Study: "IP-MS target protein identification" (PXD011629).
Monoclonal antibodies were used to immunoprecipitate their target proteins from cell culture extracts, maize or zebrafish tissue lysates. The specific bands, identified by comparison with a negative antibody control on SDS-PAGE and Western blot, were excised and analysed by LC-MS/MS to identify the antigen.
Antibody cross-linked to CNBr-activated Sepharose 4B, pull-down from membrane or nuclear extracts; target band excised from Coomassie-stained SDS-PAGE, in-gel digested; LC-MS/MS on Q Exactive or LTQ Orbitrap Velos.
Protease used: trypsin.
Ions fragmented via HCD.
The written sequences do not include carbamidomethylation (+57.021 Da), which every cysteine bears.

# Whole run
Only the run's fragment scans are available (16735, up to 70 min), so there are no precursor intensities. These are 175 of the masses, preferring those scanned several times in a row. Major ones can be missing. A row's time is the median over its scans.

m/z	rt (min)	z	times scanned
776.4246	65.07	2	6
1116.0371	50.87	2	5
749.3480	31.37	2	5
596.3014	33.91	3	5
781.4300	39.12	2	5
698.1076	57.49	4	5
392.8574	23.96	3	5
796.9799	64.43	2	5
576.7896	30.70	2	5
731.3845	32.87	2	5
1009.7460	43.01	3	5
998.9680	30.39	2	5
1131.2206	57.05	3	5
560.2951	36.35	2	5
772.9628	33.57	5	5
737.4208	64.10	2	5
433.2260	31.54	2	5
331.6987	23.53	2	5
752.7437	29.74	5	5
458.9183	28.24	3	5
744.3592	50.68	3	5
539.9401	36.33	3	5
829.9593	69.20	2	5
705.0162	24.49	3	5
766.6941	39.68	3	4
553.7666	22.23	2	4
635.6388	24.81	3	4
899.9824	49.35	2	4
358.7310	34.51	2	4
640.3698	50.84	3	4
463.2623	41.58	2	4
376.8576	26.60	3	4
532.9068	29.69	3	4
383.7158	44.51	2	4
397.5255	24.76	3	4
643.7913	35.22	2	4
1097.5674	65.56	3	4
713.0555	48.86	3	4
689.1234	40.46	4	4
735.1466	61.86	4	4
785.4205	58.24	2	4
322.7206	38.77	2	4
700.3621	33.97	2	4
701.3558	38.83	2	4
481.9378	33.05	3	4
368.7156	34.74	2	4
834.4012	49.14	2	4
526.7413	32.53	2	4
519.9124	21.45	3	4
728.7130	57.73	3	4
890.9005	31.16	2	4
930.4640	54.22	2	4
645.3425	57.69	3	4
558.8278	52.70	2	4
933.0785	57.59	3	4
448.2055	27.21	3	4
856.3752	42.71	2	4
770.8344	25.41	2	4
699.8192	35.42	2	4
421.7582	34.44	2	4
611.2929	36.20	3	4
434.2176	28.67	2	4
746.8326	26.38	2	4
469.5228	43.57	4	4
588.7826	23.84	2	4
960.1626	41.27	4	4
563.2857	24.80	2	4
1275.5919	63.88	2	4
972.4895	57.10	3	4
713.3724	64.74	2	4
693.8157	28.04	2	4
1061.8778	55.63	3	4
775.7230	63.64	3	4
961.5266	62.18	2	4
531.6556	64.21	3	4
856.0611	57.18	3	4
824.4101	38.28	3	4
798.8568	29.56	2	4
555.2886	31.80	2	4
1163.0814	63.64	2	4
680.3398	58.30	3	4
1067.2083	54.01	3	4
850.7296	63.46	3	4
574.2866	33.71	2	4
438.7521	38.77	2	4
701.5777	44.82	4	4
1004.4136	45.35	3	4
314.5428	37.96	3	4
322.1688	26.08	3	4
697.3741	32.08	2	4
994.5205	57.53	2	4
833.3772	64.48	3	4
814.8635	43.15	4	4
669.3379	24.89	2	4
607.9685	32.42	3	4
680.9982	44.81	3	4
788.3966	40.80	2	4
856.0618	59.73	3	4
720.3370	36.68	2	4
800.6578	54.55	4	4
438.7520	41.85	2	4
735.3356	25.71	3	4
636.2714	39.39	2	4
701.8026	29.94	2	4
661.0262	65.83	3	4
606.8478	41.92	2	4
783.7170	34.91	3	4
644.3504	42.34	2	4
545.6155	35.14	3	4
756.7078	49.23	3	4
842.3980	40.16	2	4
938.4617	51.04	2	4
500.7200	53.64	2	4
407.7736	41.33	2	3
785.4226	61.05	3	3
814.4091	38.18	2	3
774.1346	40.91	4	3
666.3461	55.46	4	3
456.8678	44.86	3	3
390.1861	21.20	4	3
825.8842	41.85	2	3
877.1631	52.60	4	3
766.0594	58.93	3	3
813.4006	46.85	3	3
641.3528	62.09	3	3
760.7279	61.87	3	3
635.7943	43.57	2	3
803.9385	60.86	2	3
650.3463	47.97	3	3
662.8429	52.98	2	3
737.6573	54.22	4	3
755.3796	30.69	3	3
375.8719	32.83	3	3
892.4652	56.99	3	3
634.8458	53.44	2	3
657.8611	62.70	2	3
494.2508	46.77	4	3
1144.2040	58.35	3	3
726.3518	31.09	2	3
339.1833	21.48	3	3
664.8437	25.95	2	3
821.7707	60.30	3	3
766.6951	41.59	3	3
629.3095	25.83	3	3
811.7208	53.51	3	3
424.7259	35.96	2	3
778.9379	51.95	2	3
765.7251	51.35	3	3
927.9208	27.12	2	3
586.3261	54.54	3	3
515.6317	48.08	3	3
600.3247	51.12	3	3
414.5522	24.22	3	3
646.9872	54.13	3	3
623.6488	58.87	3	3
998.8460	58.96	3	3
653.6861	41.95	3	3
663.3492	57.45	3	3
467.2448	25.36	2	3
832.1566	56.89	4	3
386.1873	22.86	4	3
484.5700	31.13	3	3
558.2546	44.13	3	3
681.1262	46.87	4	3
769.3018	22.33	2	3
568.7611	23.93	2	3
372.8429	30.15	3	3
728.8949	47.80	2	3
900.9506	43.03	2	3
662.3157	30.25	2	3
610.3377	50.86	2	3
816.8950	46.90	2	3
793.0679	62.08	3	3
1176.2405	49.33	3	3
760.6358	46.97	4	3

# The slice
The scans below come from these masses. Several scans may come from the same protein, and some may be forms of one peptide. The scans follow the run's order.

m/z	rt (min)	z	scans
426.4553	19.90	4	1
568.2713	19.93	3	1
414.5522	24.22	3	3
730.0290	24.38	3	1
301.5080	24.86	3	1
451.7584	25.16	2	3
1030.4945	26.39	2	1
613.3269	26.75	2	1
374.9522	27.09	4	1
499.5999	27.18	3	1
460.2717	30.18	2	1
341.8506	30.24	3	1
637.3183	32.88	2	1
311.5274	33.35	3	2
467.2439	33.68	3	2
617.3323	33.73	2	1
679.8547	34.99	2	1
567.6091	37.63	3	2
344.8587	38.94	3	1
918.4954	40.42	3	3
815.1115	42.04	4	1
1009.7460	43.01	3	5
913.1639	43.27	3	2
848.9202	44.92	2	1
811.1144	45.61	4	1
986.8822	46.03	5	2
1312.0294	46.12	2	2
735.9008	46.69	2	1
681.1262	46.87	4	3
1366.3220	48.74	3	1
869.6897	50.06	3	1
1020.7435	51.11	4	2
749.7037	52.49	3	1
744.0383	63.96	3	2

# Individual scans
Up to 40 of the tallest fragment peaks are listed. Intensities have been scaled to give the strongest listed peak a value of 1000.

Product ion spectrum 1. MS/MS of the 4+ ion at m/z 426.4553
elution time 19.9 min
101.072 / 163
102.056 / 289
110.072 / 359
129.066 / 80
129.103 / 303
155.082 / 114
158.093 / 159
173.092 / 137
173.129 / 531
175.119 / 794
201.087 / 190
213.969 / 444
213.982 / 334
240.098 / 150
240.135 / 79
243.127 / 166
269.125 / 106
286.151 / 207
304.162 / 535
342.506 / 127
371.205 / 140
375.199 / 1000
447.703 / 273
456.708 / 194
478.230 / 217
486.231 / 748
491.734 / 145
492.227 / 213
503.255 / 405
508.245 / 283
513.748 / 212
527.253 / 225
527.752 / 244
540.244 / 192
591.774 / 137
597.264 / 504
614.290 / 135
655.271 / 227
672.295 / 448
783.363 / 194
Peptide matches: {"QEEREKEAAEQAER": "probable"}
Protein: SWI/SNF-related matrix-associated actin-dependent regulator of chromatin subfamily E member 1 (SMARCE1, Q969G3, Homo sapiens)
Fragment ions: 375.199 is y3, 175.119 is y1, 486.231 is y4-NH3, 304.162 is y2, 672.295 is b5, 503.255 is y4, 102.056 is immonium E, 527.752 is b9-H2O^2+ 13C, 655.271 is b5-NH3, 527.253 is b9-H2O^2+, 492.227 is b8-NH3^2+, 286.151 is y2-H2O, 783.363 is b6-NH3, 456.708 is b7-NH3^2+, 201.087 is internal-EA, 243.127 is y4-H2O^2+, 101.072 is a1, 158.093 is y1-NH3, 240.098 is b2-H2O, 491.734 is b8-H2O^2+, 173.092 is internal-EA-CO, 591.774 is b10-H2O^2+, 614.290 is y5-H2O

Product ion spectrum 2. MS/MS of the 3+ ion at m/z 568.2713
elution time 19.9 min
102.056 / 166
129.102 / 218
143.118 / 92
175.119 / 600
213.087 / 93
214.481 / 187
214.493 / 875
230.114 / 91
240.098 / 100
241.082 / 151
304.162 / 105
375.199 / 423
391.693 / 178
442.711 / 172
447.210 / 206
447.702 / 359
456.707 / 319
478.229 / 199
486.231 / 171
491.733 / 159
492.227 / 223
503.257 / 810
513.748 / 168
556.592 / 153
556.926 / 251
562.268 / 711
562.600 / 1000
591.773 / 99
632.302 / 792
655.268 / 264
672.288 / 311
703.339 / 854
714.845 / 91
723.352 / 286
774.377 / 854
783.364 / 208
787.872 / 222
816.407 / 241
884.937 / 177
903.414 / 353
The same neutral mass as scan 1, in a different charge state and at about the same time. The peaks in common include scan 1's b5, y1, y2, y3 and y4.
Peptide matches: {"QEEREKEAAEQAER": "confident"}
Protein: SWI/SNF-related matrix-associated actin-dependent regulator of chromatin subfamily E member 1 (SMARCE1, Q969G3, Homo sapiens)
Fragment ions: 562.600 is precursor-NH3^3+, 774.377 is y7, 703.339 is y6, 503.257 is y4, 632.302 is y5, 562.268 is precursor-H2O^3+, 175.119 is y1, 375.199 is y3, 903.414 is y8, 456.707 is b7-NH3^2+, 672.288 is b5, 723.352 is y12^2+, 655.268 is b5-NH3, 492.227 is b8-NH3^2+, 787.872 is y13^2+, 783.364 is b6-NH3, 391.693 is b6-H2O^2+, 486.231 is y4-NH3, 102.056 is immonium E, 491.733 is b8-H2O^2+, 241.082 is b2-NH3, 304.162 is y2, 240.098 is b2-H2O, 591.773 is b10-H2O^2+, 230.114 is a2, 714.845 is y12-NH3^2+

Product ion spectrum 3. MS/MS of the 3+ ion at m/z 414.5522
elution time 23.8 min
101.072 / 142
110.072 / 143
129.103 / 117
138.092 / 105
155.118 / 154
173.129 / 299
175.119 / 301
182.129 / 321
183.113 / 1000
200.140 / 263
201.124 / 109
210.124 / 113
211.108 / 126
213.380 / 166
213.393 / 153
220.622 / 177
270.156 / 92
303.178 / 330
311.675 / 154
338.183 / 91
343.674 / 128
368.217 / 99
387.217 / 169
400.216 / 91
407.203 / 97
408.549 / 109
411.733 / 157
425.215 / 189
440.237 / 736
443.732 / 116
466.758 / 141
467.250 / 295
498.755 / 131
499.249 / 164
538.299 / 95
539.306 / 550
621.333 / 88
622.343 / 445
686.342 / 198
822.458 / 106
Peptide matches: {"QVQSLM(ox)VHQR": "confident"}
Protein: SWI/SNF-related matrix-associated actin-dependent regulator of chromatin subfamily E member 1 (SMARCE1, Q969G3, Homo sapiens)
Fragment ions: 183.113 is internal-SL-H2O, 440.237 is y3, 539.306 is y4, 622.343 is y5-CH4SO, 303.178 is y2, 175.119 is y1, 173.129 is internal-SL-CO, 200.140 is a2, 686.342 is y5, 425.215 is b4-H2O, 220.622 is y3^2+, 499.249 is y8-NH3^2+, 411.733 is y7-CH4SO^2+, 311.675 is y5-CH4SO^2+, 110.072 is immonium H, 101.072 is a1, 498.755 is y8-H2O^2+, 343.674 is y5^2+, 211.108 is b2-NH3, 443.732 is y7^2+, 210.124 is b2-H2O, 408.549 is precursor-H2O^3+, 201.124 is internal-SL, 822.458 is y7-CH4SO, 368.217 is y6-CH4SO^2+, 538.299 is b5-H2O, 270.156 is y4^2+, 338.183 is b3-H2O, 400.216 is y6^2+

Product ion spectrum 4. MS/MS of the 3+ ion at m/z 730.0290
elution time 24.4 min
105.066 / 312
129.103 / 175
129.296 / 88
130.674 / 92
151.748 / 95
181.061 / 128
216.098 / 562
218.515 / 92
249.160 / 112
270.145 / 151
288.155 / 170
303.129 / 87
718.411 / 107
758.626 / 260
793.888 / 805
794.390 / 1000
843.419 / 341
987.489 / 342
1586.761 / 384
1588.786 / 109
Peptide matches: {"SQSSIVPEEEQAANKGEEKK": "probable"}
Protein: SWI/SNF-related matrix-associated actin-dependent regulator of chromatin subfamily E member 1 (SMARCE1, Q969G3, Homo sapiens)
Fragment ions: 794.390 is y14^2+ 13C, 793.888 is y14^2+, 216.098 is b2, 1586.761 is y14, 843.419 is y15^2+, 129.103 is y1-H2O, 288.155 is internal-SSI, 270.145 is internal-SSI-H2O, 718.411 is y6, 303.129 is b3

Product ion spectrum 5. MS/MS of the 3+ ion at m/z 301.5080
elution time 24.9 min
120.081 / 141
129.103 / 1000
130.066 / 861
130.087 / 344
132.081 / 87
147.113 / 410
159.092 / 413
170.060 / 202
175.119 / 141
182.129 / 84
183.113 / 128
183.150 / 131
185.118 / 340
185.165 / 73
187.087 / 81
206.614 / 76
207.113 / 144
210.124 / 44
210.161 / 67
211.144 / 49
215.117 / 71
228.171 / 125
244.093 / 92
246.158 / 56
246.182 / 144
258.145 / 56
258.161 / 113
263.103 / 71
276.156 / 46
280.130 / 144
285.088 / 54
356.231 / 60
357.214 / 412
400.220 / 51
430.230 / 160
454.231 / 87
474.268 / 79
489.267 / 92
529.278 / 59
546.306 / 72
Peptide matches: {"KVWDQVK": "confident"}
Protein: SWI/SNF-related matrix-associated actin-dependent regulator of chromatin subfamily E member 1 (SMARCE1, Q969G3, Homo sapiens)
Fragment ions: 129.103 is y1-H2O, 159.092 is immonium W, 357.214 is y3-NH3, 147.113 is y1, 130.087 is y1-NH3, 246.182 is y2, 228.171 is b2, 489.267 is y4, 210.161 is b2-H2O, 356.231 is y3-H2O, 529.278 is b4, 211.144 is b2-NH3

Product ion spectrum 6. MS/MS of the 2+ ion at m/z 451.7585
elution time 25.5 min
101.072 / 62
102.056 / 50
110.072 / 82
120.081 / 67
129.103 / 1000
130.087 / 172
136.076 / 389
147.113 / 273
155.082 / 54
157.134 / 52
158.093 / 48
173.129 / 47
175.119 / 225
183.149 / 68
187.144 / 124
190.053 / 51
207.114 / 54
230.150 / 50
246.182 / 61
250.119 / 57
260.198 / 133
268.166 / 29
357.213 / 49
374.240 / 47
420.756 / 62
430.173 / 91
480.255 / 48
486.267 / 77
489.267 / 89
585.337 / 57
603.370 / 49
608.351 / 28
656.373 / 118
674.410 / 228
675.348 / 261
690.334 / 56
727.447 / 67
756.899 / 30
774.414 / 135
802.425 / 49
The same neutral mass as scan 5, in a different charge state. Recurring here: that scan's y1, y2 and y4.
Peptide matches: {"KVWDQVK": "confident"}
Protein: SWI/SNF-related matrix-associated actin-dependent regulator of chromatin subfamily E member 1 (SMARCE1, Q969G3, Homo sapiens)
Fragment ions: 129.103 is y1-H2O, 147.113 is y1, 675.348 is y5, 130.087 is y1-NH3, 774.414 is y6, 430.173 is internal-WDQ, 489.267 is y4, 101.072 is immonium Q, 246.182 is y2, 357.213 is y3-NH3, 374.240 is y3

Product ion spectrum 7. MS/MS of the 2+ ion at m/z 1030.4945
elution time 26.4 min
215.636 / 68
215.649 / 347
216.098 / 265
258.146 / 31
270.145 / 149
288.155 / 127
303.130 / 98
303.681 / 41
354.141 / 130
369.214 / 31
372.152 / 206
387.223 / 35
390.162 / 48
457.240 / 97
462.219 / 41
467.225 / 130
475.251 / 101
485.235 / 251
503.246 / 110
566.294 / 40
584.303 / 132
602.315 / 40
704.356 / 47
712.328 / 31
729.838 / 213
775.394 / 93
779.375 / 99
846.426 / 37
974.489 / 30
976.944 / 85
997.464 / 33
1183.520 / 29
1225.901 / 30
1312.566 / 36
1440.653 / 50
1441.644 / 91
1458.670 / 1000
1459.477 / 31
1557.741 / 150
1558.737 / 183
Relative to scan 4, the neutral mass is about 128.09 Da lighter. Shared peaks include that scan's b2 and b3. Shifted by that mass, divided by the ion's charge: that scan's y14 to 1458.670 (y13 here), y14^2+ to 729.838 (y13^2+ here), y15^2+ to 779.375 (y14^2+ here).
Peptide matches: {"SQSSIVPEEEQAANKGEEK": "confident"}
Protein: SWI/SNF-related matrix-associated actin-dependent regulator of chromatin subfamily E member 1 (SMARCE1, Q969G3, Homo sapiens)
Fragment ions: 1458.670 is y13, 216.098 is b2, 485.235 is b5-H2O, 729.838 is y13^2+, 372.152 is b4-H2O, 1558.737 is y14 13C, 1557.741 is y14, 270.145 is internal-SSI-H2O, 584.303 is b6-H2O, 288.155 is internal-SSI, 503.246 is b5, 475.251 is a5, 779.375 is y14^2+, 303.130 is b3, 775.394 is y7, 1441.644 is y13-NH3, 1440.653 is y13-H2O, 390.162 is b4, 704.356 is y6, 462.219 is y4, 602.315 is b6, 846.426 is y8, 387.223 is internal-SSIV, 258.146 is y2-H2O, 974.489 is y9

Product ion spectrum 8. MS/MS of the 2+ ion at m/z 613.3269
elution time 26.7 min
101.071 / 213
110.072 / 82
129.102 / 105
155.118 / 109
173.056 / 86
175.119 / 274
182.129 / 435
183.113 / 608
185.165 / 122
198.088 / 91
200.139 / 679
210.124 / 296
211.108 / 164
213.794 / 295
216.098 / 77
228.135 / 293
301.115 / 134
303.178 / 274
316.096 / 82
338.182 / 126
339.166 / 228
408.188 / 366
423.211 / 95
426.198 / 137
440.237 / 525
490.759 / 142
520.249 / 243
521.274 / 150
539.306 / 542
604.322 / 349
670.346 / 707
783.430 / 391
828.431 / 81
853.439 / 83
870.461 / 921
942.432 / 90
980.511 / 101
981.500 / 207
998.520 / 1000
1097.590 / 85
Against scan 3, this peptide measures about 16.00 Da lighter. The peaks in common include scan 3's y1, y2, y3 and y4. Shifted by that mass: scan 3's y5 to 670.346.
Peptide matches: {"QVQSLMVHQR": "confident"}
Protein: SWI/SNF-related matrix-associated actin-dependent regulator of chromatin subfamily E member 1 (SMARCE1, Q969G3, Homo sapiens)
Fragment ions: 998.520 is y8, 870.461 is y7, 670.346 is y5, 200.139 is a2, 539.306 is y4, 440.237 is y3, 783.430 is y6, 604.322 is precursor-H2O^2+, 210.124 is b2-H2O, 228.135 is b2, 175.119 is y1, 303.178 is y2, 339.166 is b3-NH3, 101.071 is a1, 981.500 is y8-NH3, 211.108 is b2-NH3, 490.759 is y8-H2O^2+, 426.198 is b4-NH3, 338.182 is b3-H2O, 980.511 is y8-H2O, 423.211 is y3-NH3, 198.088 is internal-QS-H2O, 1097.590 is y9, 853.439 is y7-NH3, 110.072 is immonium H, 216.098 is internal-QS

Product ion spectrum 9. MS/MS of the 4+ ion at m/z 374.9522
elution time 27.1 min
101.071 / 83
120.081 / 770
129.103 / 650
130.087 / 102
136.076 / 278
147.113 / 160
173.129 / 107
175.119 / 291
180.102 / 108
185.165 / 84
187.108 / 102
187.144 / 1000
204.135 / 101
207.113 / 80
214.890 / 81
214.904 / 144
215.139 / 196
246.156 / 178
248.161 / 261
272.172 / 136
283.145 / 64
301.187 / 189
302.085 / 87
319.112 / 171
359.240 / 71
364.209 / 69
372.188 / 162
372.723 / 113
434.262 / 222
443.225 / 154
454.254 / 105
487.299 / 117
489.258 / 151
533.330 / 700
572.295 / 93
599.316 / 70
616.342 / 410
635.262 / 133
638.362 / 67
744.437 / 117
Peptide matches: {"KQDAFYKEQLAR": "confident"}
Protein: MICOS complex subunit MIC19 (CHCHD3, Q9NX63, Homo sapiens)
Fragment ions: 120.081 is immonium F, 616.342 is y5, 175.119 is y1, 136.076 is immonium Y, 246.156 is y2, 372.188 is b3, 443.225 is b4, 487.299 is y4, 744.437 is y6, 372.723 is y6^2+, 454.254 is y7^2+, 101.071 is immonium Q, 359.240 is y3, 599.316 is y5-NH3, 364.209 is y6-NH3^2+

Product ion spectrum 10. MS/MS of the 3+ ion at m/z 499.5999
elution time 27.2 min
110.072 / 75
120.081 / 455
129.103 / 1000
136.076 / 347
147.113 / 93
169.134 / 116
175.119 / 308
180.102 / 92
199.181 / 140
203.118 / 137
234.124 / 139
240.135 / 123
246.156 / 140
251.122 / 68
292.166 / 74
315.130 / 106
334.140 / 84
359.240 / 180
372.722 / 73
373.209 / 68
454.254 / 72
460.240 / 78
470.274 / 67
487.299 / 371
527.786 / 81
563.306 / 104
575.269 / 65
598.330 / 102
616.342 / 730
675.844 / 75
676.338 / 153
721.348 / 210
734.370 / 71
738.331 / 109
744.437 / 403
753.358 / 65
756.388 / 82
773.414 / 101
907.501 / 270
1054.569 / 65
The same neutral mass as scan 9, in a different charge state and at about the same time. The peaks in common include that scan's y1, y2, y3, y4, y5, y6, y6^2+ and y7^2+.
Peptide matches: {"KQDAFYKEQLAR": "confident"}
Protein: MICOS complex subunit MIC19 (CHCHD3, Q9NX63, Homo sapiens)
Fragment ions: 616.342 is y5, 120.081 is immonium F, 744.437 is y6, 487.299 is y4, 136.076 is immonium Y, 175.119 is y1, 907.501 is y7, 359.240 is y3, 676.338 is y11-NH3^2+, 246.156 is y2, 240.135 is b2-NH3, 315.130 is internal-QDA, 563.306 is y9^2+, 598.330 is y5-H2O, 334.140 is internal-DAF, 527.786 is y8^2+, 675.844 is y11-H2O^2+, 292.166 is internal-YK, 372.722 is y6^2+, 454.254 is y7^2+, 470.274 is y4-NH3, 753.358 is b6, 1054.569 is y8

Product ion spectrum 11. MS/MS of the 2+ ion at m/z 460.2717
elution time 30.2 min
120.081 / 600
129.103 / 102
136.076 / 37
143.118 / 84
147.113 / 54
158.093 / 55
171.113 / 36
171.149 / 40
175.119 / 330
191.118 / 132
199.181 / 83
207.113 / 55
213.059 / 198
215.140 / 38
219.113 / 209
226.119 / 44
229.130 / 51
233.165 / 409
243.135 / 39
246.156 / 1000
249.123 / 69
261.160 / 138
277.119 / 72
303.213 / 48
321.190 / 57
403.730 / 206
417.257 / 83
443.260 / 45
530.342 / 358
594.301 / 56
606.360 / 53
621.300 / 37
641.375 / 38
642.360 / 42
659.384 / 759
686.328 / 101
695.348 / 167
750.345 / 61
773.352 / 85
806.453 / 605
Peptide matches: {"IFELNKR": "probable", "IFRIENK": "unlikely"}
More than one peptide fits the precursor and some of the fragments.
Fragment ions (first sequence): 659.384 is y5, 806.453 is y6, 120.081 is immonium F, 233.165 is a2, 530.342 is y4, 175.119 is y1, 403.730 is y6^2+, 261.160 is b2, 417.257 is y3, 277.119 is internal-FE, 249.123 is internal-FE-CO, 321.190 is y5-H2O^2+, 158.093 is y1-NH3, 303.213 is y2, 642.360 is y5-NH3, 243.135 is internal-EL, 641.375 is y5-H2O, 215.140 is internal-EL-CO

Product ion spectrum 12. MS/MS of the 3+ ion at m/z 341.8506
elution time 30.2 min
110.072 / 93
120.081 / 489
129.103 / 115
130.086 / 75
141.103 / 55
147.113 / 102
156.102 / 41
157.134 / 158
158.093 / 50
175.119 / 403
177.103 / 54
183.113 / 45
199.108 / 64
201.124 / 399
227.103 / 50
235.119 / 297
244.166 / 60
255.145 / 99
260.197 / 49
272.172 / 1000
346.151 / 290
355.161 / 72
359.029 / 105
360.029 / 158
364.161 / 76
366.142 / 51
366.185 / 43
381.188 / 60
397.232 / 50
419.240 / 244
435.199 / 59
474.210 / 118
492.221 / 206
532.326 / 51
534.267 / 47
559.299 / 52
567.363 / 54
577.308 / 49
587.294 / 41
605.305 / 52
Peptide matches: {"HPEQIFPR": "confident"}
Protein: Small ribosomal subunit protein uS9m (MRPS9, P82933, Homo sapiens)
Fragment ions: 272.172 is y2, 120.081 is immonium F, 175.119 is y1, 235.119 is b2, 346.151 is b3-H2O, 419.240 is y3, 492.221 is b4, 474.210 is b4-H2O, 255.145 is y2-NH3, 110.072 is immonium H, 364.161 is b3, 355.161 is internal-PEQ, 199.108 is internal-PE-CO, 605.305 is b5, 532.326 is y4, 227.103 is internal-PE, 158.093 is y1-NH3, 577.308 is a5, 587.294 is b5-H2O

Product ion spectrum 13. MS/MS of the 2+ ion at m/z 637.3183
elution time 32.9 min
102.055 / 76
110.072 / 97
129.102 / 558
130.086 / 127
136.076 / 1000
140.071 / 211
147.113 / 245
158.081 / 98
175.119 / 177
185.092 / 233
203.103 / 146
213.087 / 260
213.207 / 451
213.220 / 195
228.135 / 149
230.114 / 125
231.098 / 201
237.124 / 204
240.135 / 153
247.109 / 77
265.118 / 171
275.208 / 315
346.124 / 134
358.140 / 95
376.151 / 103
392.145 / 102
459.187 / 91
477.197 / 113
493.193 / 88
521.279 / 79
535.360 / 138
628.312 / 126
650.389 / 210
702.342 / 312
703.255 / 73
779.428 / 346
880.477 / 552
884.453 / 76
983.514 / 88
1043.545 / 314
Peptide matches: {"ETYTEDFIKK": "confident"}
Protein: Small ribosomal subunit protein uS9m (MRPS9, P82933, Homo sapiens)
Fragment ions: 136.076 is immonium Y, 129.102 is y1-H2O, 880.477 is y7, 779.428 is y6, 275.208 is y2, 1043.545 is y8, 213.087 is b2-H2O, 147.113 is y1, 650.389 is y5, 237.124 is internal-TY-CO, 231.098 is b2, 265.118 is internal-TY, 203.103 is a2, 535.360 is y4, 346.124 is internal-TED, 130.086 is y1-NH3, 628.312 is precursor-H2O^2+, 477.197 is b4-H2O, 376.151 is b3-H2O, 392.145 is internal-EDF, 493.193 is internal-TEDF, 247.109 is internal-TY-H2O, 102.055 is a1

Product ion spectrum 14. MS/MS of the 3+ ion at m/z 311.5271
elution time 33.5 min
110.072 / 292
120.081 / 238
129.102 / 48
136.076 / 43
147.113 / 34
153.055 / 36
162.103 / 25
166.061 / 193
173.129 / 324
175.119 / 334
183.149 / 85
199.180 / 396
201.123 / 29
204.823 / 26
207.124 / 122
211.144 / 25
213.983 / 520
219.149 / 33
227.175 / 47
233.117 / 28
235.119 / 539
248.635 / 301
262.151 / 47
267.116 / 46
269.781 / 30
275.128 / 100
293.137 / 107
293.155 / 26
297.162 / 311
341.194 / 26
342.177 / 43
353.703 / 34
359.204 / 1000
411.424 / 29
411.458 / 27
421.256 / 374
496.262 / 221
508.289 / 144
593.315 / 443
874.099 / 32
Peptide matches: {"LLLPHPSR": "confident"}
Protein: Nuclear pore complex protein Nup160 (NUP160, Q12769, Homo sapiens)
Fragment ions: 359.204 is y3, 235.119 is internal-PH, 593.315 is y5, 199.180 is a2, 175.119 is y1, 297.162 is y5^2+, 248.635 is y4^2+, 110.072 is immonium H, 496.262 is y4, 207.124 is internal-PH-CO, 183.149 is internal-LP-CO, 227.175 is b2, 262.151 is y2, 342.177 is y3-NH3, 353.703 is y6^2+, 341.194 is y3-H2O, 211.144 is internal-LP

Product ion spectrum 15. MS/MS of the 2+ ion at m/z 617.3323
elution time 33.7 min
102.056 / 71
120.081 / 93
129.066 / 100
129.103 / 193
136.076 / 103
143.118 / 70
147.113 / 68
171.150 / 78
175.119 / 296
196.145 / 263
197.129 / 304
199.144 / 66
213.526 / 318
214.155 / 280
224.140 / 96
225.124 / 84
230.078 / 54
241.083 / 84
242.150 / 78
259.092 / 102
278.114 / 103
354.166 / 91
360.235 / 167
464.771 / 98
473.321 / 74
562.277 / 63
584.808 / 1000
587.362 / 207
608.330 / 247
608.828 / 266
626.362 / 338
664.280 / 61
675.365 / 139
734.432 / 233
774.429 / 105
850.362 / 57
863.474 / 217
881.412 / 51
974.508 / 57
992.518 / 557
Peptide matches: {"QIEEFNIGKR": "confident"}
Protein: Small ribosomal subunit protein uS9m (MRPS9, P82933, Homo sapiens)
Fragment ions: 992.518 is y8, 175.119 is y1, 214.155 is a2, 608.828 is precursor-H2O^2+ 13C, 608.330 is precursor-H2O^2+, 734.432 is y6, 863.474 is y7, 587.362 is y5, 360.235 is y3, 259.092 is internal-EE, 224.140 is b2-H2O, 120.081 is immonium F, 354.166 is b3-NH3, 225.124 is b2-NH3, 241.083 is internal-EE-H2O, 242.150 is b2, 473.321 is y4, 102.056 is immonium E, 974.508 is y8-H2O

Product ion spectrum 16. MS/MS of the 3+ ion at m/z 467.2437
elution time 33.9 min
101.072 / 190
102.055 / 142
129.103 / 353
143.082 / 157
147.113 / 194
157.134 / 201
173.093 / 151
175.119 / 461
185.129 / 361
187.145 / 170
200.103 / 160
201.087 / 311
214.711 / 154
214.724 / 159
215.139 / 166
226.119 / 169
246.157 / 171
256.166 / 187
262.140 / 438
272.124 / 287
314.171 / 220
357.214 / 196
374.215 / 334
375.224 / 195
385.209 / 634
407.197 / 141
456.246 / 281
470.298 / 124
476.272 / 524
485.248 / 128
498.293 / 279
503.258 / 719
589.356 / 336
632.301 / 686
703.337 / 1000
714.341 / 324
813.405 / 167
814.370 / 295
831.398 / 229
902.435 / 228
Peptide matches: {"IAAEIAQAEEQAR": "confident"}
Protein: SWI/SNF-related matrix-associated actin-dependent regulator of chromatin subfamily E member 1 (SMARCE1, Q969G3, Homo sapiens)
Fragment ions: 703.337 is y6, 503.258 is y4, 632.301 is y5, 385.209 is b4, 175.119 is y1, 185.129 is b2, 374.215 is y3, 201.087 is internal-AE, 814.370 is y7-NH3, 272.124 is internal-AAE, 498.293 is b5, 831.398 is y7, 902.435 is y8, 314.171 is internal-AEI, 157.134 is a2, 357.214 is a4, 101.072 is immonium Q, 256.166 is b3, 246.157 is y2, 200.103 is internal-AQ, 143.082 is internal-AA, 173.093 is internal-AE-CO, 102.055 is immonium E, 407.197 is y7-H2O^2+, 485.248 is y4-H2O, 470.298 is a5

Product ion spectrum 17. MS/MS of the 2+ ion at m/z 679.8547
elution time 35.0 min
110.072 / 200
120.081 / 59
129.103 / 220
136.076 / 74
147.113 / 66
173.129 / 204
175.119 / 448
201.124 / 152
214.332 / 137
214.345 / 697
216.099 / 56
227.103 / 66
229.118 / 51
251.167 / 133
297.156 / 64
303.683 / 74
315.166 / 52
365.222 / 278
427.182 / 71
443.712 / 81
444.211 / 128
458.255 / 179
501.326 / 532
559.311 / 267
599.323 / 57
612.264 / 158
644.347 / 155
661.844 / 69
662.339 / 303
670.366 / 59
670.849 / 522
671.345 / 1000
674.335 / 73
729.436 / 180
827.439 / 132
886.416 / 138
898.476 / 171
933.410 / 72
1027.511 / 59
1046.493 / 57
Peptide matches: unidentified

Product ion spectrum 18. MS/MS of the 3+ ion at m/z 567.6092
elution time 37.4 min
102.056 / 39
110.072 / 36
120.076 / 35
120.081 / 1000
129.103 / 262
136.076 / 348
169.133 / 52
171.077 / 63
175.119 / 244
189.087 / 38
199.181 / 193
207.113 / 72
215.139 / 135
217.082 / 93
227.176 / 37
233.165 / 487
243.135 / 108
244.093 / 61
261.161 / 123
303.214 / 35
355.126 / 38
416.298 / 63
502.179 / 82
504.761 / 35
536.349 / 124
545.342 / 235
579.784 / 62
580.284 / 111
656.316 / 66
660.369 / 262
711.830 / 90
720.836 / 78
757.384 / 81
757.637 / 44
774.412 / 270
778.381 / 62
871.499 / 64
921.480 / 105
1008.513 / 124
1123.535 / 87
Peptide matches: {"FLESTDSFNN(deam)ELKR": "confident"}
Protein: SWI/SNF-related matrix-associated actin-dependent regulator of chromatin subfamily E member 1 (SMARCE1, Q969G3, Homo sapiens)
Fragment ions: 120.081 is immonium F, 233.165 is a2, 774.412 is y6, 660.369 is y5, 175.119 is y1, 545.342 is y4, 215.139 is internal-LE-CO, 1008.513 is y8, 261.161 is b2, 243.135 is internal-LE, 921.480 is y7, 217.082 is internal-ES, 711.830 is y12-H2O^2+, 1123.535 is y9, 757.384 is y6-NH3, 720.836 is y12^2+, 656.316 is y11^2+, 171.077 is internal-ST-H2O, 416.298 is y3, 102.056 is immonium E, 189.087 is internal-ST, 303.214 is y2, 504.761 is y8^2+

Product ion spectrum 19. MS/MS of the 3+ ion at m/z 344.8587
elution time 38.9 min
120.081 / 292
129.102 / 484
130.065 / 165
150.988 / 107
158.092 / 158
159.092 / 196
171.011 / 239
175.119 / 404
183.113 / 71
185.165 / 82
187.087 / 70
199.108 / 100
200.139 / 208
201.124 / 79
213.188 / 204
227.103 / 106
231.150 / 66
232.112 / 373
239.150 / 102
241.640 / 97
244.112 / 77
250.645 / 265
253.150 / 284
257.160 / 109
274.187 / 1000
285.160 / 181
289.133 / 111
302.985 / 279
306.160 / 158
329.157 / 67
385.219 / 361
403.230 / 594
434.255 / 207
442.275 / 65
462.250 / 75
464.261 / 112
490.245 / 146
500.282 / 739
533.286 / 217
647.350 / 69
Peptide matches: {"AKWFPEVR": "confident"}
Protein: Ras-related C3 botulinum toxin substrate 2 (RAC2, P15153, Homo sapiens)
Fragment ions: 274.187 is y2, 500.282 is y4, 403.230 is y3, 175.119 is y1, 385.219 is y3-H2O, 120.081 is immonium F, 250.645 is y4^2+, 533.286 is b4, 200.139 is b2, 159.092 is immonium W, 158.092 is y1-NH3, 257.160 is y2-NH3, 227.103 is internal-PE, 199.108 is internal-PE-CO, 241.640 is y4-H2O^2+, 462.250 is internal-KWF, 183.113 is b2-NH3, 647.350 is y5

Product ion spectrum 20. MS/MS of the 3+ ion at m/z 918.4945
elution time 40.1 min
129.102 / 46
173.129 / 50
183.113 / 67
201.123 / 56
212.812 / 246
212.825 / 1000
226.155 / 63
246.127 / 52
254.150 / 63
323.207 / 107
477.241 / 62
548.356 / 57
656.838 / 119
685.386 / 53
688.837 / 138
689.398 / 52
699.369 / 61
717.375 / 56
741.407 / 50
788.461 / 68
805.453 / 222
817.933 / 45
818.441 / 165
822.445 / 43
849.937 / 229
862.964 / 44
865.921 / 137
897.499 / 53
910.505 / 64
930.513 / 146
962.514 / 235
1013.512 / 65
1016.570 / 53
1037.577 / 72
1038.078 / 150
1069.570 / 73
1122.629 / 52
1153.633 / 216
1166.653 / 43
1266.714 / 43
Peptide matches: {"VTASSGITIPKPPKPPDKPLM(ox)PYM(ox)R": "probable"}
Protein: SWI/SNF-related matrix-associated actin-dependent regulator of chromatin subfamily E member 1 (SMARCE1, Q969G3, Homo sapiens)
Fragment ions: 962.514 is y16^2+, 849.937 is y14^2+, 1038.078 is y18-CH4SO^2+ 13C, 930.513 is y16-CH4SO^2+, 688.837 is y11^2+, 656.838 is y11-CH4SO^2+, 323.207 is internal-PKP, 1069.570 is y18^2+, 1037.577 is y18-CH4SO^2+, 183.113 is b2-H2O, 254.150 is b3-H2O, 699.369 is b8-H2O, 548.356 is internal-PKPPK, 201.123 is b2, 717.375 is b8, 689.398 is b14^2+, 173.129 is a2, 817.933 is y14-CH4SO^2+

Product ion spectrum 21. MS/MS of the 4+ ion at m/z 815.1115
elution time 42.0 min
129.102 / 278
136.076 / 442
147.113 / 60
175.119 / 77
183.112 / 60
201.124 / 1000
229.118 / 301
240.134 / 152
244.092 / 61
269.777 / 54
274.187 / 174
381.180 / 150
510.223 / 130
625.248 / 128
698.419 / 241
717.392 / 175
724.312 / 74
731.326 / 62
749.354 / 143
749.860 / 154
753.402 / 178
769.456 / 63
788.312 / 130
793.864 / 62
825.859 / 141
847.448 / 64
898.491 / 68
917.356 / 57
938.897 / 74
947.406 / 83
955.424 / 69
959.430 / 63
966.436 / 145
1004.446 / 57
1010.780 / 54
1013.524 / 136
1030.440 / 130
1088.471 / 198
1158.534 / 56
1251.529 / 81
Peptide matches: {"DLTDEEKQEYLNEYEAEKIEYN(deam)ESM(ox)K": "confident"}
Protein: SWI/SNF-related matrix-associated actin-dependent regulator of chromatin subfamily E member 1 (SMARCE1, Q969G3, Homo sapiens)
Fragment ions: 201.124 is a2, 136.076 is immonium Y, 229.118 is b2, 129.102 is y1-H2O, 1088.471 is b9, 381.180 is y3, 966.436 is y8-CH4SO, 825.859 is y13^2+, 510.223 is y4, 1030.440 is y8, 788.312 is y6, 625.248 is y5, 947.406 is y15^2+, 1251.529 is b10, 938.897 is y15-NH3^2+, 724.312 is y6-CH4SO, 959.430 is b8, 793.864 is y13-CH4SO^2+, 731.326 is b12-NH3^2+, 244.092 is internal-NE, 147.113 is y1, 917.356 is y7, 1158.534 is y9

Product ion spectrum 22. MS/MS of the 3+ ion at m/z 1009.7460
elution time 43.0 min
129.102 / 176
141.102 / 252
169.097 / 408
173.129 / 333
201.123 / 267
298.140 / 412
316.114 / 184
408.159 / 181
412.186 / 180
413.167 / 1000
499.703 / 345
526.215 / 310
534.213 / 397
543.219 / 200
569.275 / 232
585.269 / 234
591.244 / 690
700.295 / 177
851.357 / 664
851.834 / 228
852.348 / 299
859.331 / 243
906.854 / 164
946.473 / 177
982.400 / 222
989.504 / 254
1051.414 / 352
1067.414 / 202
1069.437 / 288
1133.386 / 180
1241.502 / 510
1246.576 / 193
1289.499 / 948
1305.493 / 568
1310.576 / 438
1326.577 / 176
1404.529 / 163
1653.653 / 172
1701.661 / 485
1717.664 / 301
Peptide matches: {"M(ox)EKGEPYMSIQPAEDPDDYDDGFSM(ox)K": "probable"}
Protein: SWI/SNF-related matrix-associated actin-dependent regulator of chromatin subfamily E member 1 (SMARCE1, Q969G3, Homo sapiens)
Fragment ions: 413.167 is internal-PAED, 591.244 is b5, 851.357 is b7, 1305.493 is y11, 1241.502 is y11-CH4SO, 1310.576 is b11, 298.140 is internal-PAE, 1051.414 is b9-H2O, 526.215 is b9-H2O^2+, 1717.664 is y15, 1069.437 is b9, 859.331 is y15^2+, 585.269 is y5, 982.400 is b8, 1246.576 is b11-CH4SO, 316.114 is internal-AED, 700.295 is y6, 129.102 is y1-H2O, 1653.653 is y15-CH4SO

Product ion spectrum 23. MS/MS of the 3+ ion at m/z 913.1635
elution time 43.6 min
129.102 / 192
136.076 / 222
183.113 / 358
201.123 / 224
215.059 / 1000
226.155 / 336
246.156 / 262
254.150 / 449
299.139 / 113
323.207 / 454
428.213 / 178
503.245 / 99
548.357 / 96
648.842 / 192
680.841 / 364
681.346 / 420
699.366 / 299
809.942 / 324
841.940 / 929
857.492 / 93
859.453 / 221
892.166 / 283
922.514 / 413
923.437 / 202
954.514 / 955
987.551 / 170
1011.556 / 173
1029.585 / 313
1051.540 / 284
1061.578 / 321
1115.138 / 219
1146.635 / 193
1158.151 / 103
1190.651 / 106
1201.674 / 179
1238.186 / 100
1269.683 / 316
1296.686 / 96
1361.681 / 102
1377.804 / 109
Against scan 20, the neutral mass is about 15.99 Da lighter. Recurring here: that scan's b2. Shifted by that mass, divided by the ion's charge: scan 20's y11^2+ to 680.841, y14^2+ to 841.940, y16^2+ to 954.514, y18^2+ to 1061.578.
Peptide matches: {"VTASSGITIPKPPKPPDKPLM(ox)PYMR": "possible", "VTASSGITIPKPPKPPDKPLMPYM(ox)R": "unlikely"}
The fragments leave the site open.
Protein: SWI/SNF-related matrix-associated actin-dependent regulator of chromatin subfamily E member 1 (SMARCE1, Q969G3, Homo sapiens)
Fragment ions (first sequence): 954.514 is y16^2+, 841.940 is y14^2+, 323.207 is internal-PKP, 254.150 is b3-H2O, 681.346 is y11^2+ 13C, 922.514 is y16-CH4SO^2+, 680.841 is y11^2+, 183.113 is b2-H2O, 226.155 is internal-PK, 809.942 is y14-CH4SO^2+, 1061.578 is y18^2+, 1029.585 is y18-CH4SO^2+, 699.366 is b8-H2O, 1051.540 is y8, 201.123 is b2, 136.076 is immonium Y, 859.453 is y7-CH4SO, 1146.635 is y20^2+, 648.842 is y11-CH4SO^2+, 428.213 is b5-H2O, 1377.804 is b14, 503.245 is b6, 548.357 is internal-PKPPK

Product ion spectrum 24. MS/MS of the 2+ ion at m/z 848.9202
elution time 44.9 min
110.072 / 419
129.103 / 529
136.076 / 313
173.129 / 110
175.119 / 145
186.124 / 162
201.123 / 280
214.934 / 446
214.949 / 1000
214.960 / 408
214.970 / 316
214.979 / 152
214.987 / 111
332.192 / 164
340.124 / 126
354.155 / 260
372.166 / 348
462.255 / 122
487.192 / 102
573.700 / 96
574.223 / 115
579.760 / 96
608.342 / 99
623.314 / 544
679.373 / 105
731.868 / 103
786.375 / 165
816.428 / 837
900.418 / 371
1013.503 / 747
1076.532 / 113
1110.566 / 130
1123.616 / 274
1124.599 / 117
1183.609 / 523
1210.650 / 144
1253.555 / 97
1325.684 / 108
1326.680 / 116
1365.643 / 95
Peptide matches: {"AYHN(deam)SPAYLAYINAK": "confident"}
Protein: SWI/SNF-related matrix-associated actin-dependent regulator of chromatin subfamily E member 1 (SMARCE1, Q969G3, Homo sapiens)
Fragment ions: 129.103 is y1-H2O, 110.072 is immonium H, 372.166 is b3, 136.076 is immonium Y, 201.123 is y2-NH3, 1123.616 is y10, 354.155 is b3-H2O, 332.192 is y3, 1210.650 is y11, 340.124 is internal-HN(deam)S, 1326.680 is y12 13C, 574.223 is b5, 1325.684 is y12, 679.373 is y6, 731.868 is y13^2+, 487.192 is b4, 608.342 is y5, 1365.643 is b12

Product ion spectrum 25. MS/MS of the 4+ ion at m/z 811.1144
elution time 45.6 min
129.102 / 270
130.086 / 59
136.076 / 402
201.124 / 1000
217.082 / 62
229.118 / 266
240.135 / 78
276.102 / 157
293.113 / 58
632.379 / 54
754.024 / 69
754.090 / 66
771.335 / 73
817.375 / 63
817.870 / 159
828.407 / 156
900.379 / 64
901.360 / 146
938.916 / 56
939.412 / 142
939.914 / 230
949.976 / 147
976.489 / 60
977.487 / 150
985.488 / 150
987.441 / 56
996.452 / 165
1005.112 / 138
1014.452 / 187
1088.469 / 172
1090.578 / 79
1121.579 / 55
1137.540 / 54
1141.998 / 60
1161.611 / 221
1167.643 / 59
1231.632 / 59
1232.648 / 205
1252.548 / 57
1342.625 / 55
Peptide matches: {"DLTDEEKQEYLNEYEAEKIEYN(deam)ESMK": "unlikely", "DLTDEEKQEYLNEYEAEKIEYNESMK isolated at M+1": "unlikely"}
The 1 Da shift has two readings: isotope or deamidation.
Protein: SWI/SNF-related matrix-associated actin-dependent regulator of chromatin subfamily E member 1 (SMARCE1, Q969G3, Homo sapiens), if the peptide is right
Fragment ions (first sequence): 201.124 is a2, 136.076 is immonium Y, 129.102 is y1-H2O, 229.118 is b2, 939.914 is y15^2+ 13C, 1014.452 is y8, 1088.469 is b9, 996.452 is y8-H2O, 817.870 is y13^2+, 901.360 is y7, 939.412 is y15^2+, 1005.112 is y24^3+, 754.090 is y24^4+, 217.082 is internal-TD, 1141.998 is y18^2+, 130.086 is y1-NH3, 293.113 is internal-EY, 987.441 is y16-NH3^2+, 1342.625 is y11

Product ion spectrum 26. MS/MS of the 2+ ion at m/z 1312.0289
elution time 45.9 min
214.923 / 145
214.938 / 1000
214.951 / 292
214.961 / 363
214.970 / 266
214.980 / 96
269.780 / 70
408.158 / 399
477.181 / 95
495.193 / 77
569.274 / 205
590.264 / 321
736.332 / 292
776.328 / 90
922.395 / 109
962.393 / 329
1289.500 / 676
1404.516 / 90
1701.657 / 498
Peptide matches: {"GEPYM(ox)SIQPAEDPDDYDDGFSMK": "possible"}
Protein: SWI/SNF-related matrix-associated actin-dependent regulator of chromatin subfamily E member 1 (SMARCE1, Q969G3, Homo sapiens), if the peptide is right
Fragment ions: 1289.500 is y11, 1701.657 is y15, 408.158 is internal-PYM(ox), 962.393 is y8, 736.332 is internal-PYM(ox)SIQ, 569.274 is y5, 922.395 is b8, 776.328 is b7-H2O, 1404.516 is y12, 495.193 is internal-PYM(ox)S

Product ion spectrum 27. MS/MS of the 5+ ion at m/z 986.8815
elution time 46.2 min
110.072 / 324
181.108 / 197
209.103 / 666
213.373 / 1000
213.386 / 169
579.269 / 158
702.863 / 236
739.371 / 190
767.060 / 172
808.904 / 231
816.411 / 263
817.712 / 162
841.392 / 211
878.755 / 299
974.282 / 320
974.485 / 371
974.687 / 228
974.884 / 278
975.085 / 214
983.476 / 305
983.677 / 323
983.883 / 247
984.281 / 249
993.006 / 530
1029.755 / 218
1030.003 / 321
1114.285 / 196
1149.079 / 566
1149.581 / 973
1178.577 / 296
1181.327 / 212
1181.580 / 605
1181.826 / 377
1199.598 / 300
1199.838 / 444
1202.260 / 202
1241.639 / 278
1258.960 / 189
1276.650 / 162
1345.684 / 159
Peptide matches: unassigned

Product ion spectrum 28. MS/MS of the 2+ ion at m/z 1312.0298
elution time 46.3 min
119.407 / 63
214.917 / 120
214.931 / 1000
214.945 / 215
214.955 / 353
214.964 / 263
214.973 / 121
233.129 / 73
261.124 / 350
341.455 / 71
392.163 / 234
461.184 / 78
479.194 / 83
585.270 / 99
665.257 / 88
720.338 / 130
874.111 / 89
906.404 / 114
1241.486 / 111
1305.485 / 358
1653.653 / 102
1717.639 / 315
Compared with scan 22, this peptide measures about 404.17 Da lighter. The peaks in common include scan 22's y5, y11 and y15. Moved by the same mass: scan 22's b9 to 665.257 (b6 here), b11 to 906.404 (b8 here).
Peptide matches: {"GEPYMSIQPAEDPDDYDDGFSM(ox)K": "possible"}
Protein: SWI/SNF-related matrix-associated actin-dependent regulator of chromatin subfamily E member 1 (SMARCE1, Q969G3, Homo sapiens), if the peptide is right
Fragment ions: 1305.485 is y11, 1717.639 is y15, 392.163 is internal-PYM, 720.338 is internal-PYMSIQ, 906.404 is b8, 1241.486 is y11-CH4SO, 1653.653 is y15-CH4SO, 585.270 is y5, 665.257 is b6, 479.194 is internal-PYMS

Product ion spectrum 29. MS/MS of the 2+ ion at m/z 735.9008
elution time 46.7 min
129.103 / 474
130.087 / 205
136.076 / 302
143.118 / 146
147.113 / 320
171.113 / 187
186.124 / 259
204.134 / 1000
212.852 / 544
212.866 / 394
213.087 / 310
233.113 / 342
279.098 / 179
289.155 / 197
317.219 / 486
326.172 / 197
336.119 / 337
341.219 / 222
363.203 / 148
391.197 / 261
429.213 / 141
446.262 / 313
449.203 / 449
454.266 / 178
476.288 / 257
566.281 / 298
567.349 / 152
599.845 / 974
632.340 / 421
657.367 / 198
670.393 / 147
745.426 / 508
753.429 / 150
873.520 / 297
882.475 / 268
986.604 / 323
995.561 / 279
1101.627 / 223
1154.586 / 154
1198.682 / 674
Peptide matches: {"ASNPDLKLWEIGK": "confident"}
Protein: SWI/SNF-related matrix-associated actin-dependent regulator of chromatin subfamily E member 1 (SMARCE1, Q969G3, Homo sapiens)
Fragment ions: 204.134 is y2, 599.845 is y10^2+, 1198.682 is y10, 745.426 is y6, 317.219 is y3, 129.103 is y1-H2O, 632.340 is y5, 986.604 is y8, 147.113 is y1, 446.262 is y4, 213.087 is internal-PD, 873.520 is y7, 186.124 is y2-H2O, 1101.627 is y9, 130.087 is y1-NH3, 326.172 is internal-PDL, 171.113 is internal-IG, 454.266 is internal-PDLK, 1154.586 is b10, 567.349 is internal-PDLKL, 753.429 is internal-PDLKLW, 143.118 is internal-IG-CO, 429.213 is internal-LWE

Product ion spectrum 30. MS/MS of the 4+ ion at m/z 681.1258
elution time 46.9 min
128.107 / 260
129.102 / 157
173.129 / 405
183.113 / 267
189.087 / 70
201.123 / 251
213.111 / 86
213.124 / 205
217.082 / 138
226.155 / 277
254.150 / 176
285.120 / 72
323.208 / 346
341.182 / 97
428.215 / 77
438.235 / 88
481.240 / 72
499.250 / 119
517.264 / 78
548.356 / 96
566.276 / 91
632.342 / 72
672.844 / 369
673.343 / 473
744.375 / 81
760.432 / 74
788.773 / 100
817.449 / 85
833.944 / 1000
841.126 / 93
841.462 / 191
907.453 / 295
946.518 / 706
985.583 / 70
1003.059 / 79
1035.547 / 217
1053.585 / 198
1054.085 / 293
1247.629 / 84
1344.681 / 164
Compared with scan 20, the neutral mass is about 31.99 Da lighter. The peaks in common include that scan's b2. Moved by the same mass, divided by the ion's charge: that scan's y11^2+ to 672.844, y14^2+ to 833.944, y16^2+ to 946.518, y18^2+ to 1053.585.
Peptide matches: {"VTASSGITIPKPPKPPDKPLMPYMR": "probable"}
Protein: SWI/SNF-related matrix-associated actin-dependent regulator of chromatin subfamily E member 1 (SMARCE1, Q969G3, Homo sapiens)
Fragment ions: 833.944 is y14^2+, 946.518 is y16^2+, 673.343 is y11^2+ 13C, 173.129 is a2, 672.844 is y11^2+, 323.208 is internal-PKP, 907.453 is y7, 1054.085 is y18^2+ 13C, 226.155 is internal-PK, 183.113 is b2-H2O, 201.123 is b2, 1035.547 is y8, 1053.585 is y18^2+, 841.462 is y23^3+ 13C, 254.150 is b3-H2O, 1344.681 is y11, 341.182 is b4-H2O, 548.356 is internal-PKPPK, 841.126 is y23^3+, 566.276 is y4, 438.235 is internal-KPPD, 817.449 is y22^3+, 1247.629 is y10, 1003.059 is y17^2+, 428.215 is b5-H2O, 632.342 is internal-PPKPPD

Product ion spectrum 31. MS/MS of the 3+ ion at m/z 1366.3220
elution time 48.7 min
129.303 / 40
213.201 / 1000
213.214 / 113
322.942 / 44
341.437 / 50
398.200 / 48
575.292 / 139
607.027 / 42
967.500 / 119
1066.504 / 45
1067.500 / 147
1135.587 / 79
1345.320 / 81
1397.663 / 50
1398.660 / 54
Peptide matches: {"RPSYAPPPTPAPATQM(ox)PSTPGFVGYNPYSHLAYNNYR isolated at M+1": "possible", "RPSYAPPPTPAPATQMPSTP(ox)GFVGYNPYSHLAYNNYR isolated at M+1": "unlikely"}
The fragments leave the site open.
Protein: SWI/SNF-related matrix-associated actin-dependent regulator of chromatin subfamily E member 1 (SMARCE1, Q969G3, Homo sapiens), if the peptide is right
Fragment ions (first sequence): 575.292 is b5, 967.500 is b9, 1135.587 is b11, 1398.660 is b27^2+, 1397.663 is y11, 398.200 is internal-PATQ, 1066.504 is y18^2+

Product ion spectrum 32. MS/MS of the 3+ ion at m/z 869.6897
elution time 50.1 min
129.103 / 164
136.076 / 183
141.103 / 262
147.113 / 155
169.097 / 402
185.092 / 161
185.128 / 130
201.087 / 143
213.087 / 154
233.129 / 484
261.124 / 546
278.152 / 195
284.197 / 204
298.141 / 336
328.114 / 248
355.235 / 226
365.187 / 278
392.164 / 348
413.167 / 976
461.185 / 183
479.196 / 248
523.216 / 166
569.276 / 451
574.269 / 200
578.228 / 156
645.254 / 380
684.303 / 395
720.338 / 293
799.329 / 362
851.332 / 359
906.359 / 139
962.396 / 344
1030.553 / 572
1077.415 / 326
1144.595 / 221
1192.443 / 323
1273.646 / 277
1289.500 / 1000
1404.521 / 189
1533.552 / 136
Peptide matches: {"GEPYMSIQPAEDPDDYDDGFSMK": "confident"}
Protein: SWI/SNF-related matrix-associated actin-dependent regulator of chromatin subfamily E member 1 (SMARCE1, Q969G3, Homo sapiens)
Fragment ions: 1289.500 is y11, 413.167 is internal-PAED, 261.124 is y2-NH3, 569.276 is y5, 169.097 is internal-PA, 684.303 is y6, 645.254 is y11^2+, 799.329 is y7, 851.332 is y15^2+, 392.164 is internal-PYM, 962.396 is y8, 298.141 is internal-PAE, 1077.415 is y9, 1192.443 is y10, 720.338 is internal-PYMSIQ, 365.187 is y3, 141.103 is internal-PA-CO, 328.114 is internal-DPD, 479.196 is internal-PYMS, 278.152 is y2, 1404.521 is y12, 136.076 is immonium Y, 129.103 is y1-H2O, 185.092 is internal-DP-CO, 578.228 is b5, 147.113 is y1, 213.087 is internal-DP, 201.087 is internal-AE, 906.359 is y16-H2O^2+, 1533.552 is y13

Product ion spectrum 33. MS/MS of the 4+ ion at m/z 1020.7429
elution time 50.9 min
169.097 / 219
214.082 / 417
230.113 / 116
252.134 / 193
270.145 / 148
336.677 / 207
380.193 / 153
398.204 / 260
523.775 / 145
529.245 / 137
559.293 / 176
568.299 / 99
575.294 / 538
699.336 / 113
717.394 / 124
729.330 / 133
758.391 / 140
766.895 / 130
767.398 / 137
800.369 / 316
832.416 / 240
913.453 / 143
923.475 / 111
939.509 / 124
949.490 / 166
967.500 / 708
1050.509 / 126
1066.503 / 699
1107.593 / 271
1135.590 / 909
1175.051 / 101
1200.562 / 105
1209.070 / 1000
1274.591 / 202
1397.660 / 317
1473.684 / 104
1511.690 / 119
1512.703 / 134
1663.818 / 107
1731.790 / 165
Peptide matches: {"RPSYAPPPTPAPATQMPSTPGFVGYNPYSHLAYNNYR": "probable"}
Protein: SWI/SNF-related matrix-associated actin-dependent regulator of chromatin subfamily E member 1 (SMARCE1, Q969G3, Homo sapiens)
Fragment ions: 1209.070 is y21^2+, 1135.590 is b11, 967.500 is b9, 1066.503 is y18^2+, 575.294 is b5, 1397.660 is y11, 800.369 is y6, 1107.593 is a11, 398.204 is internal-PATQ, 832.416 is b16^2+, 169.097 is internal-AP, 336.677 is b6^2+, 1274.591 is y22^2+, 252.134 is internal-TPA-H2O, 559.293 is b11-H2O^2+, 949.490 is b9-H2O, 1731.790 is y14, 270.145 is internal-TPA, 523.775 is b10-H2O^2+, 913.453 is y7, 529.245 is internal-PATQM, 767.398 is b15^2+ 13C, 1512.703 is y12 13C, 729.330 is y5, 766.895 is b15^2+, 1050.509 is y8, 939.509 is a9, 1511.690 is y12, 230.113 is internal-TQ, 699.336 is y11^2+, 1663.818 is b16, 1200.562 is y21-NH3^2+, 568.299 is b11^2+

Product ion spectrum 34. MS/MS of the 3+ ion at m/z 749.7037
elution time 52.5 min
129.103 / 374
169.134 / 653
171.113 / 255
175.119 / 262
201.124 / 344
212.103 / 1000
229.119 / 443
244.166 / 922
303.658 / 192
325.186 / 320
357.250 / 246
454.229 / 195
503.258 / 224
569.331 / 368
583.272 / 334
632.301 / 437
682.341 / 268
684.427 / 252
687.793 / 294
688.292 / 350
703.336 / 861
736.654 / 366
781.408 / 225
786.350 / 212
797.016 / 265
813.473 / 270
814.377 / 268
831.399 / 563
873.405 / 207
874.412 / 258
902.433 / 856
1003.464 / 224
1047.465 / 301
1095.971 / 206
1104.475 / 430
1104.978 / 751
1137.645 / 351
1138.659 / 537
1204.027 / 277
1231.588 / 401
Peptide matches: {"VEVDM(ox)EKIAAEIAQAEEQAR isolated at M+1": "probable"}
Protein: SWI/SNF-related matrix-associated actin-dependent regulator of chromatin subfamily E member 1 (SMARCE1, Q969G3, Homo sapiens)
Fragment ions: 703.336 is y6, 902.433 is y8, 831.399 is y7, 229.119 is b2, 632.301 is y5, 1231.588 is b11, 201.124 is a2, 814.377 is y7-NH3, 175.119 is y1, 503.258 is y4

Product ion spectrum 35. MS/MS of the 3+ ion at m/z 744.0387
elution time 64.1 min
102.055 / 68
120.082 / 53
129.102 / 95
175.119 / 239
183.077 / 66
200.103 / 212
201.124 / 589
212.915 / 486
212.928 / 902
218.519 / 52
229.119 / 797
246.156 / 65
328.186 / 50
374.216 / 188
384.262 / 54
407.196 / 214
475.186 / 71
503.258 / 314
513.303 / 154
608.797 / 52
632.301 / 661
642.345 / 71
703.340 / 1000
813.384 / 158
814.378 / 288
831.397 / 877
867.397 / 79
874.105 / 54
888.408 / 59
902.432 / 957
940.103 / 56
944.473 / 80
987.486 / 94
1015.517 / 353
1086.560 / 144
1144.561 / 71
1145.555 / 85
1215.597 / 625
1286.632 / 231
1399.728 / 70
Compared with scan 16, the neutral mass is about 830.39 Da heavier. The peaks in common include scan 16's y1, y2, y3, y4, y5, y6 and y8. Moved by the same mass: that scan's b2 to 1015.517 (b9 here), b3 to 1086.560 (b10 here), b4 to 1215.597 (b11 here).
Peptide matches: {"VEVDMEKIAAEIAQAEEQAR": "confident"}
Protein: SWI/SNF-related matrix-associated actin-dependent regulator of chromatin subfamily E member 1 (SMARCE1, Q969G3, Homo sapiens)
Fragment ions: 703.340 is y6, 902.432 is y8, 831.397 is b7, 229.119 is b2, 632.301 is y5, 1215.597 is b11, 201.124 is a2, 1015.517 is b9, 503.258 is y4, 814.378 is b7-NH3, 175.119 is y1, 1286.632 is y12, 407.196 is b7-H2O^2+, 200.103 is internal-AQ, 374.216 is y3, 813.384 is b7-H2O, 1086.560 is b10, 1145.555 is y10 13C, 944.473 is b8, 475.186 is internal-EVDM, 1144.561 is y10, 1399.728 is b13, 102.055 is immonium E, 246.156 is y2, 384.262 is internal-KIAA, 328.186 is b3

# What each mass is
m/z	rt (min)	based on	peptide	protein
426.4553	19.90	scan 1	QEEREKEAAEQAER	SMARCE1
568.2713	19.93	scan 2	QEEREKEAAEQAER	SMARCE1
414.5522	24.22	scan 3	QVQSLM(ox)VHQR	SMARCE1
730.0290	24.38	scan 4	SQSSIVPEEEQAANKGEEKK	SMARCE1
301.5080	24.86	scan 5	KVWDQVK	SMARCE1
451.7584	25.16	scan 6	KVWDQVK	SMARCE1
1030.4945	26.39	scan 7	SQSSIVPEEEQAANKGEEK	SMARCE1
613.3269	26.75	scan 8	QVQSLMVHQR	SMARCE1
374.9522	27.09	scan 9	KQDAFYKEQLAR	CHCHD3
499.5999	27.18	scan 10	KQDAFYKEQLAR	CHCHD3
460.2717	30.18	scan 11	IFELNKR	-
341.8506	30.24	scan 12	HPEQIFPR	MRPS9
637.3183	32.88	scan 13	ETYTEDFIKK	MRPS9
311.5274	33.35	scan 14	LLLPHPSR	NUP160
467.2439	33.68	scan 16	IAAEIAQAEEQAR	SMARCE1
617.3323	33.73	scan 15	QIEEFNIGKR	MRPS9
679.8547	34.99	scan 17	unknown	-
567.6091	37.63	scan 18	FLESTDSFNN(deam)ELKR	SMARCE1
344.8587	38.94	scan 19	AKWFPEVR	RAC2
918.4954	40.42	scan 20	VTASSGITIPKPPKPPDKPLM(ox)PYM(ox)R	SMARCE1
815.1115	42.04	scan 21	DLTDEEKQEYLNEYEAEKIEYN(deam)ESM(ox)K	SMARCE1
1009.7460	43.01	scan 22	M(ox)EKGEPYMSIQPAEDPDDYDDGFSM(ox)K	SMARCE1
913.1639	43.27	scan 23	VTASSGITIPKPPKPPDKPLM(ox)PYMR (site uncertain)	SMARCE1
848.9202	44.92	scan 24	AYHN(deam)SPAYLAYINAK	SMARCE1
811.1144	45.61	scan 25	DLTDEEKQEYLNEYEAEKIEYN(deam)ESMK (only a guess)	SMARCE1, if the peptide is right
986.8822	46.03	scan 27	unknown	-
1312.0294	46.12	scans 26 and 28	GEPYM(ox)SIQPAEDPDDYDDGFSMK (uncertain)	SMARCE1, if the peptide is right
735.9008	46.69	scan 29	ASNPDLKLWEIGK	SMARCE1
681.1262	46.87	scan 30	VTASSGITIPKPPKPPDKPLMPYMR	SMARCE1
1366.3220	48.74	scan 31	RPSYAPPPTPAPATQM(ox)PSTPGFVGYNPYSHLAYNNYR isolated at M+1 (uncertain)	SMARCE1, if the peptide is right
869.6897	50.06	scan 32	GEPYMSIQPAEDPDDYDDGFSMK	SMARCE1
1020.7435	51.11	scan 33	RPSYAPPPTPAPATQMPSTPGFVGYNPYSHLAYNNYR	SMARCE1
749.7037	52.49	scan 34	VEVDM(ox)EKIAAEIAQAEEQAR isolated at M+1	SMARCE1
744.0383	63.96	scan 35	VEVDMEKIAAEIAQAEEQAR	SMARCE1

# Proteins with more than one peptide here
- Scans 1, 2, 3, 4, 5, 6, 7, 8, 16, 18, 20, 21, 22, 23, 24, 29, 30, 32, 33, 34 and 35: 15 peptides of SWI/SNF-related matrix-associated actin-dependent regulator of chromatin subfamily E member 1 (SMARCE1, Q969G3, Homo sapiens). These scans cover residues 4-40, 51-75, 79-98, 106-146, 164-189, 230-239, 259-272, 278-297 and 300-333 of its 411 residues. Scans 25, 26, 28 and 31 may belong here too.
- Scans 12, 13 and 15: 3 peptides of Small ribosomal subunit protein uS9m (MRPS9, P82933, Homo sapiens). These scans cover residues 67-86 and 127-134 of its 396 residues.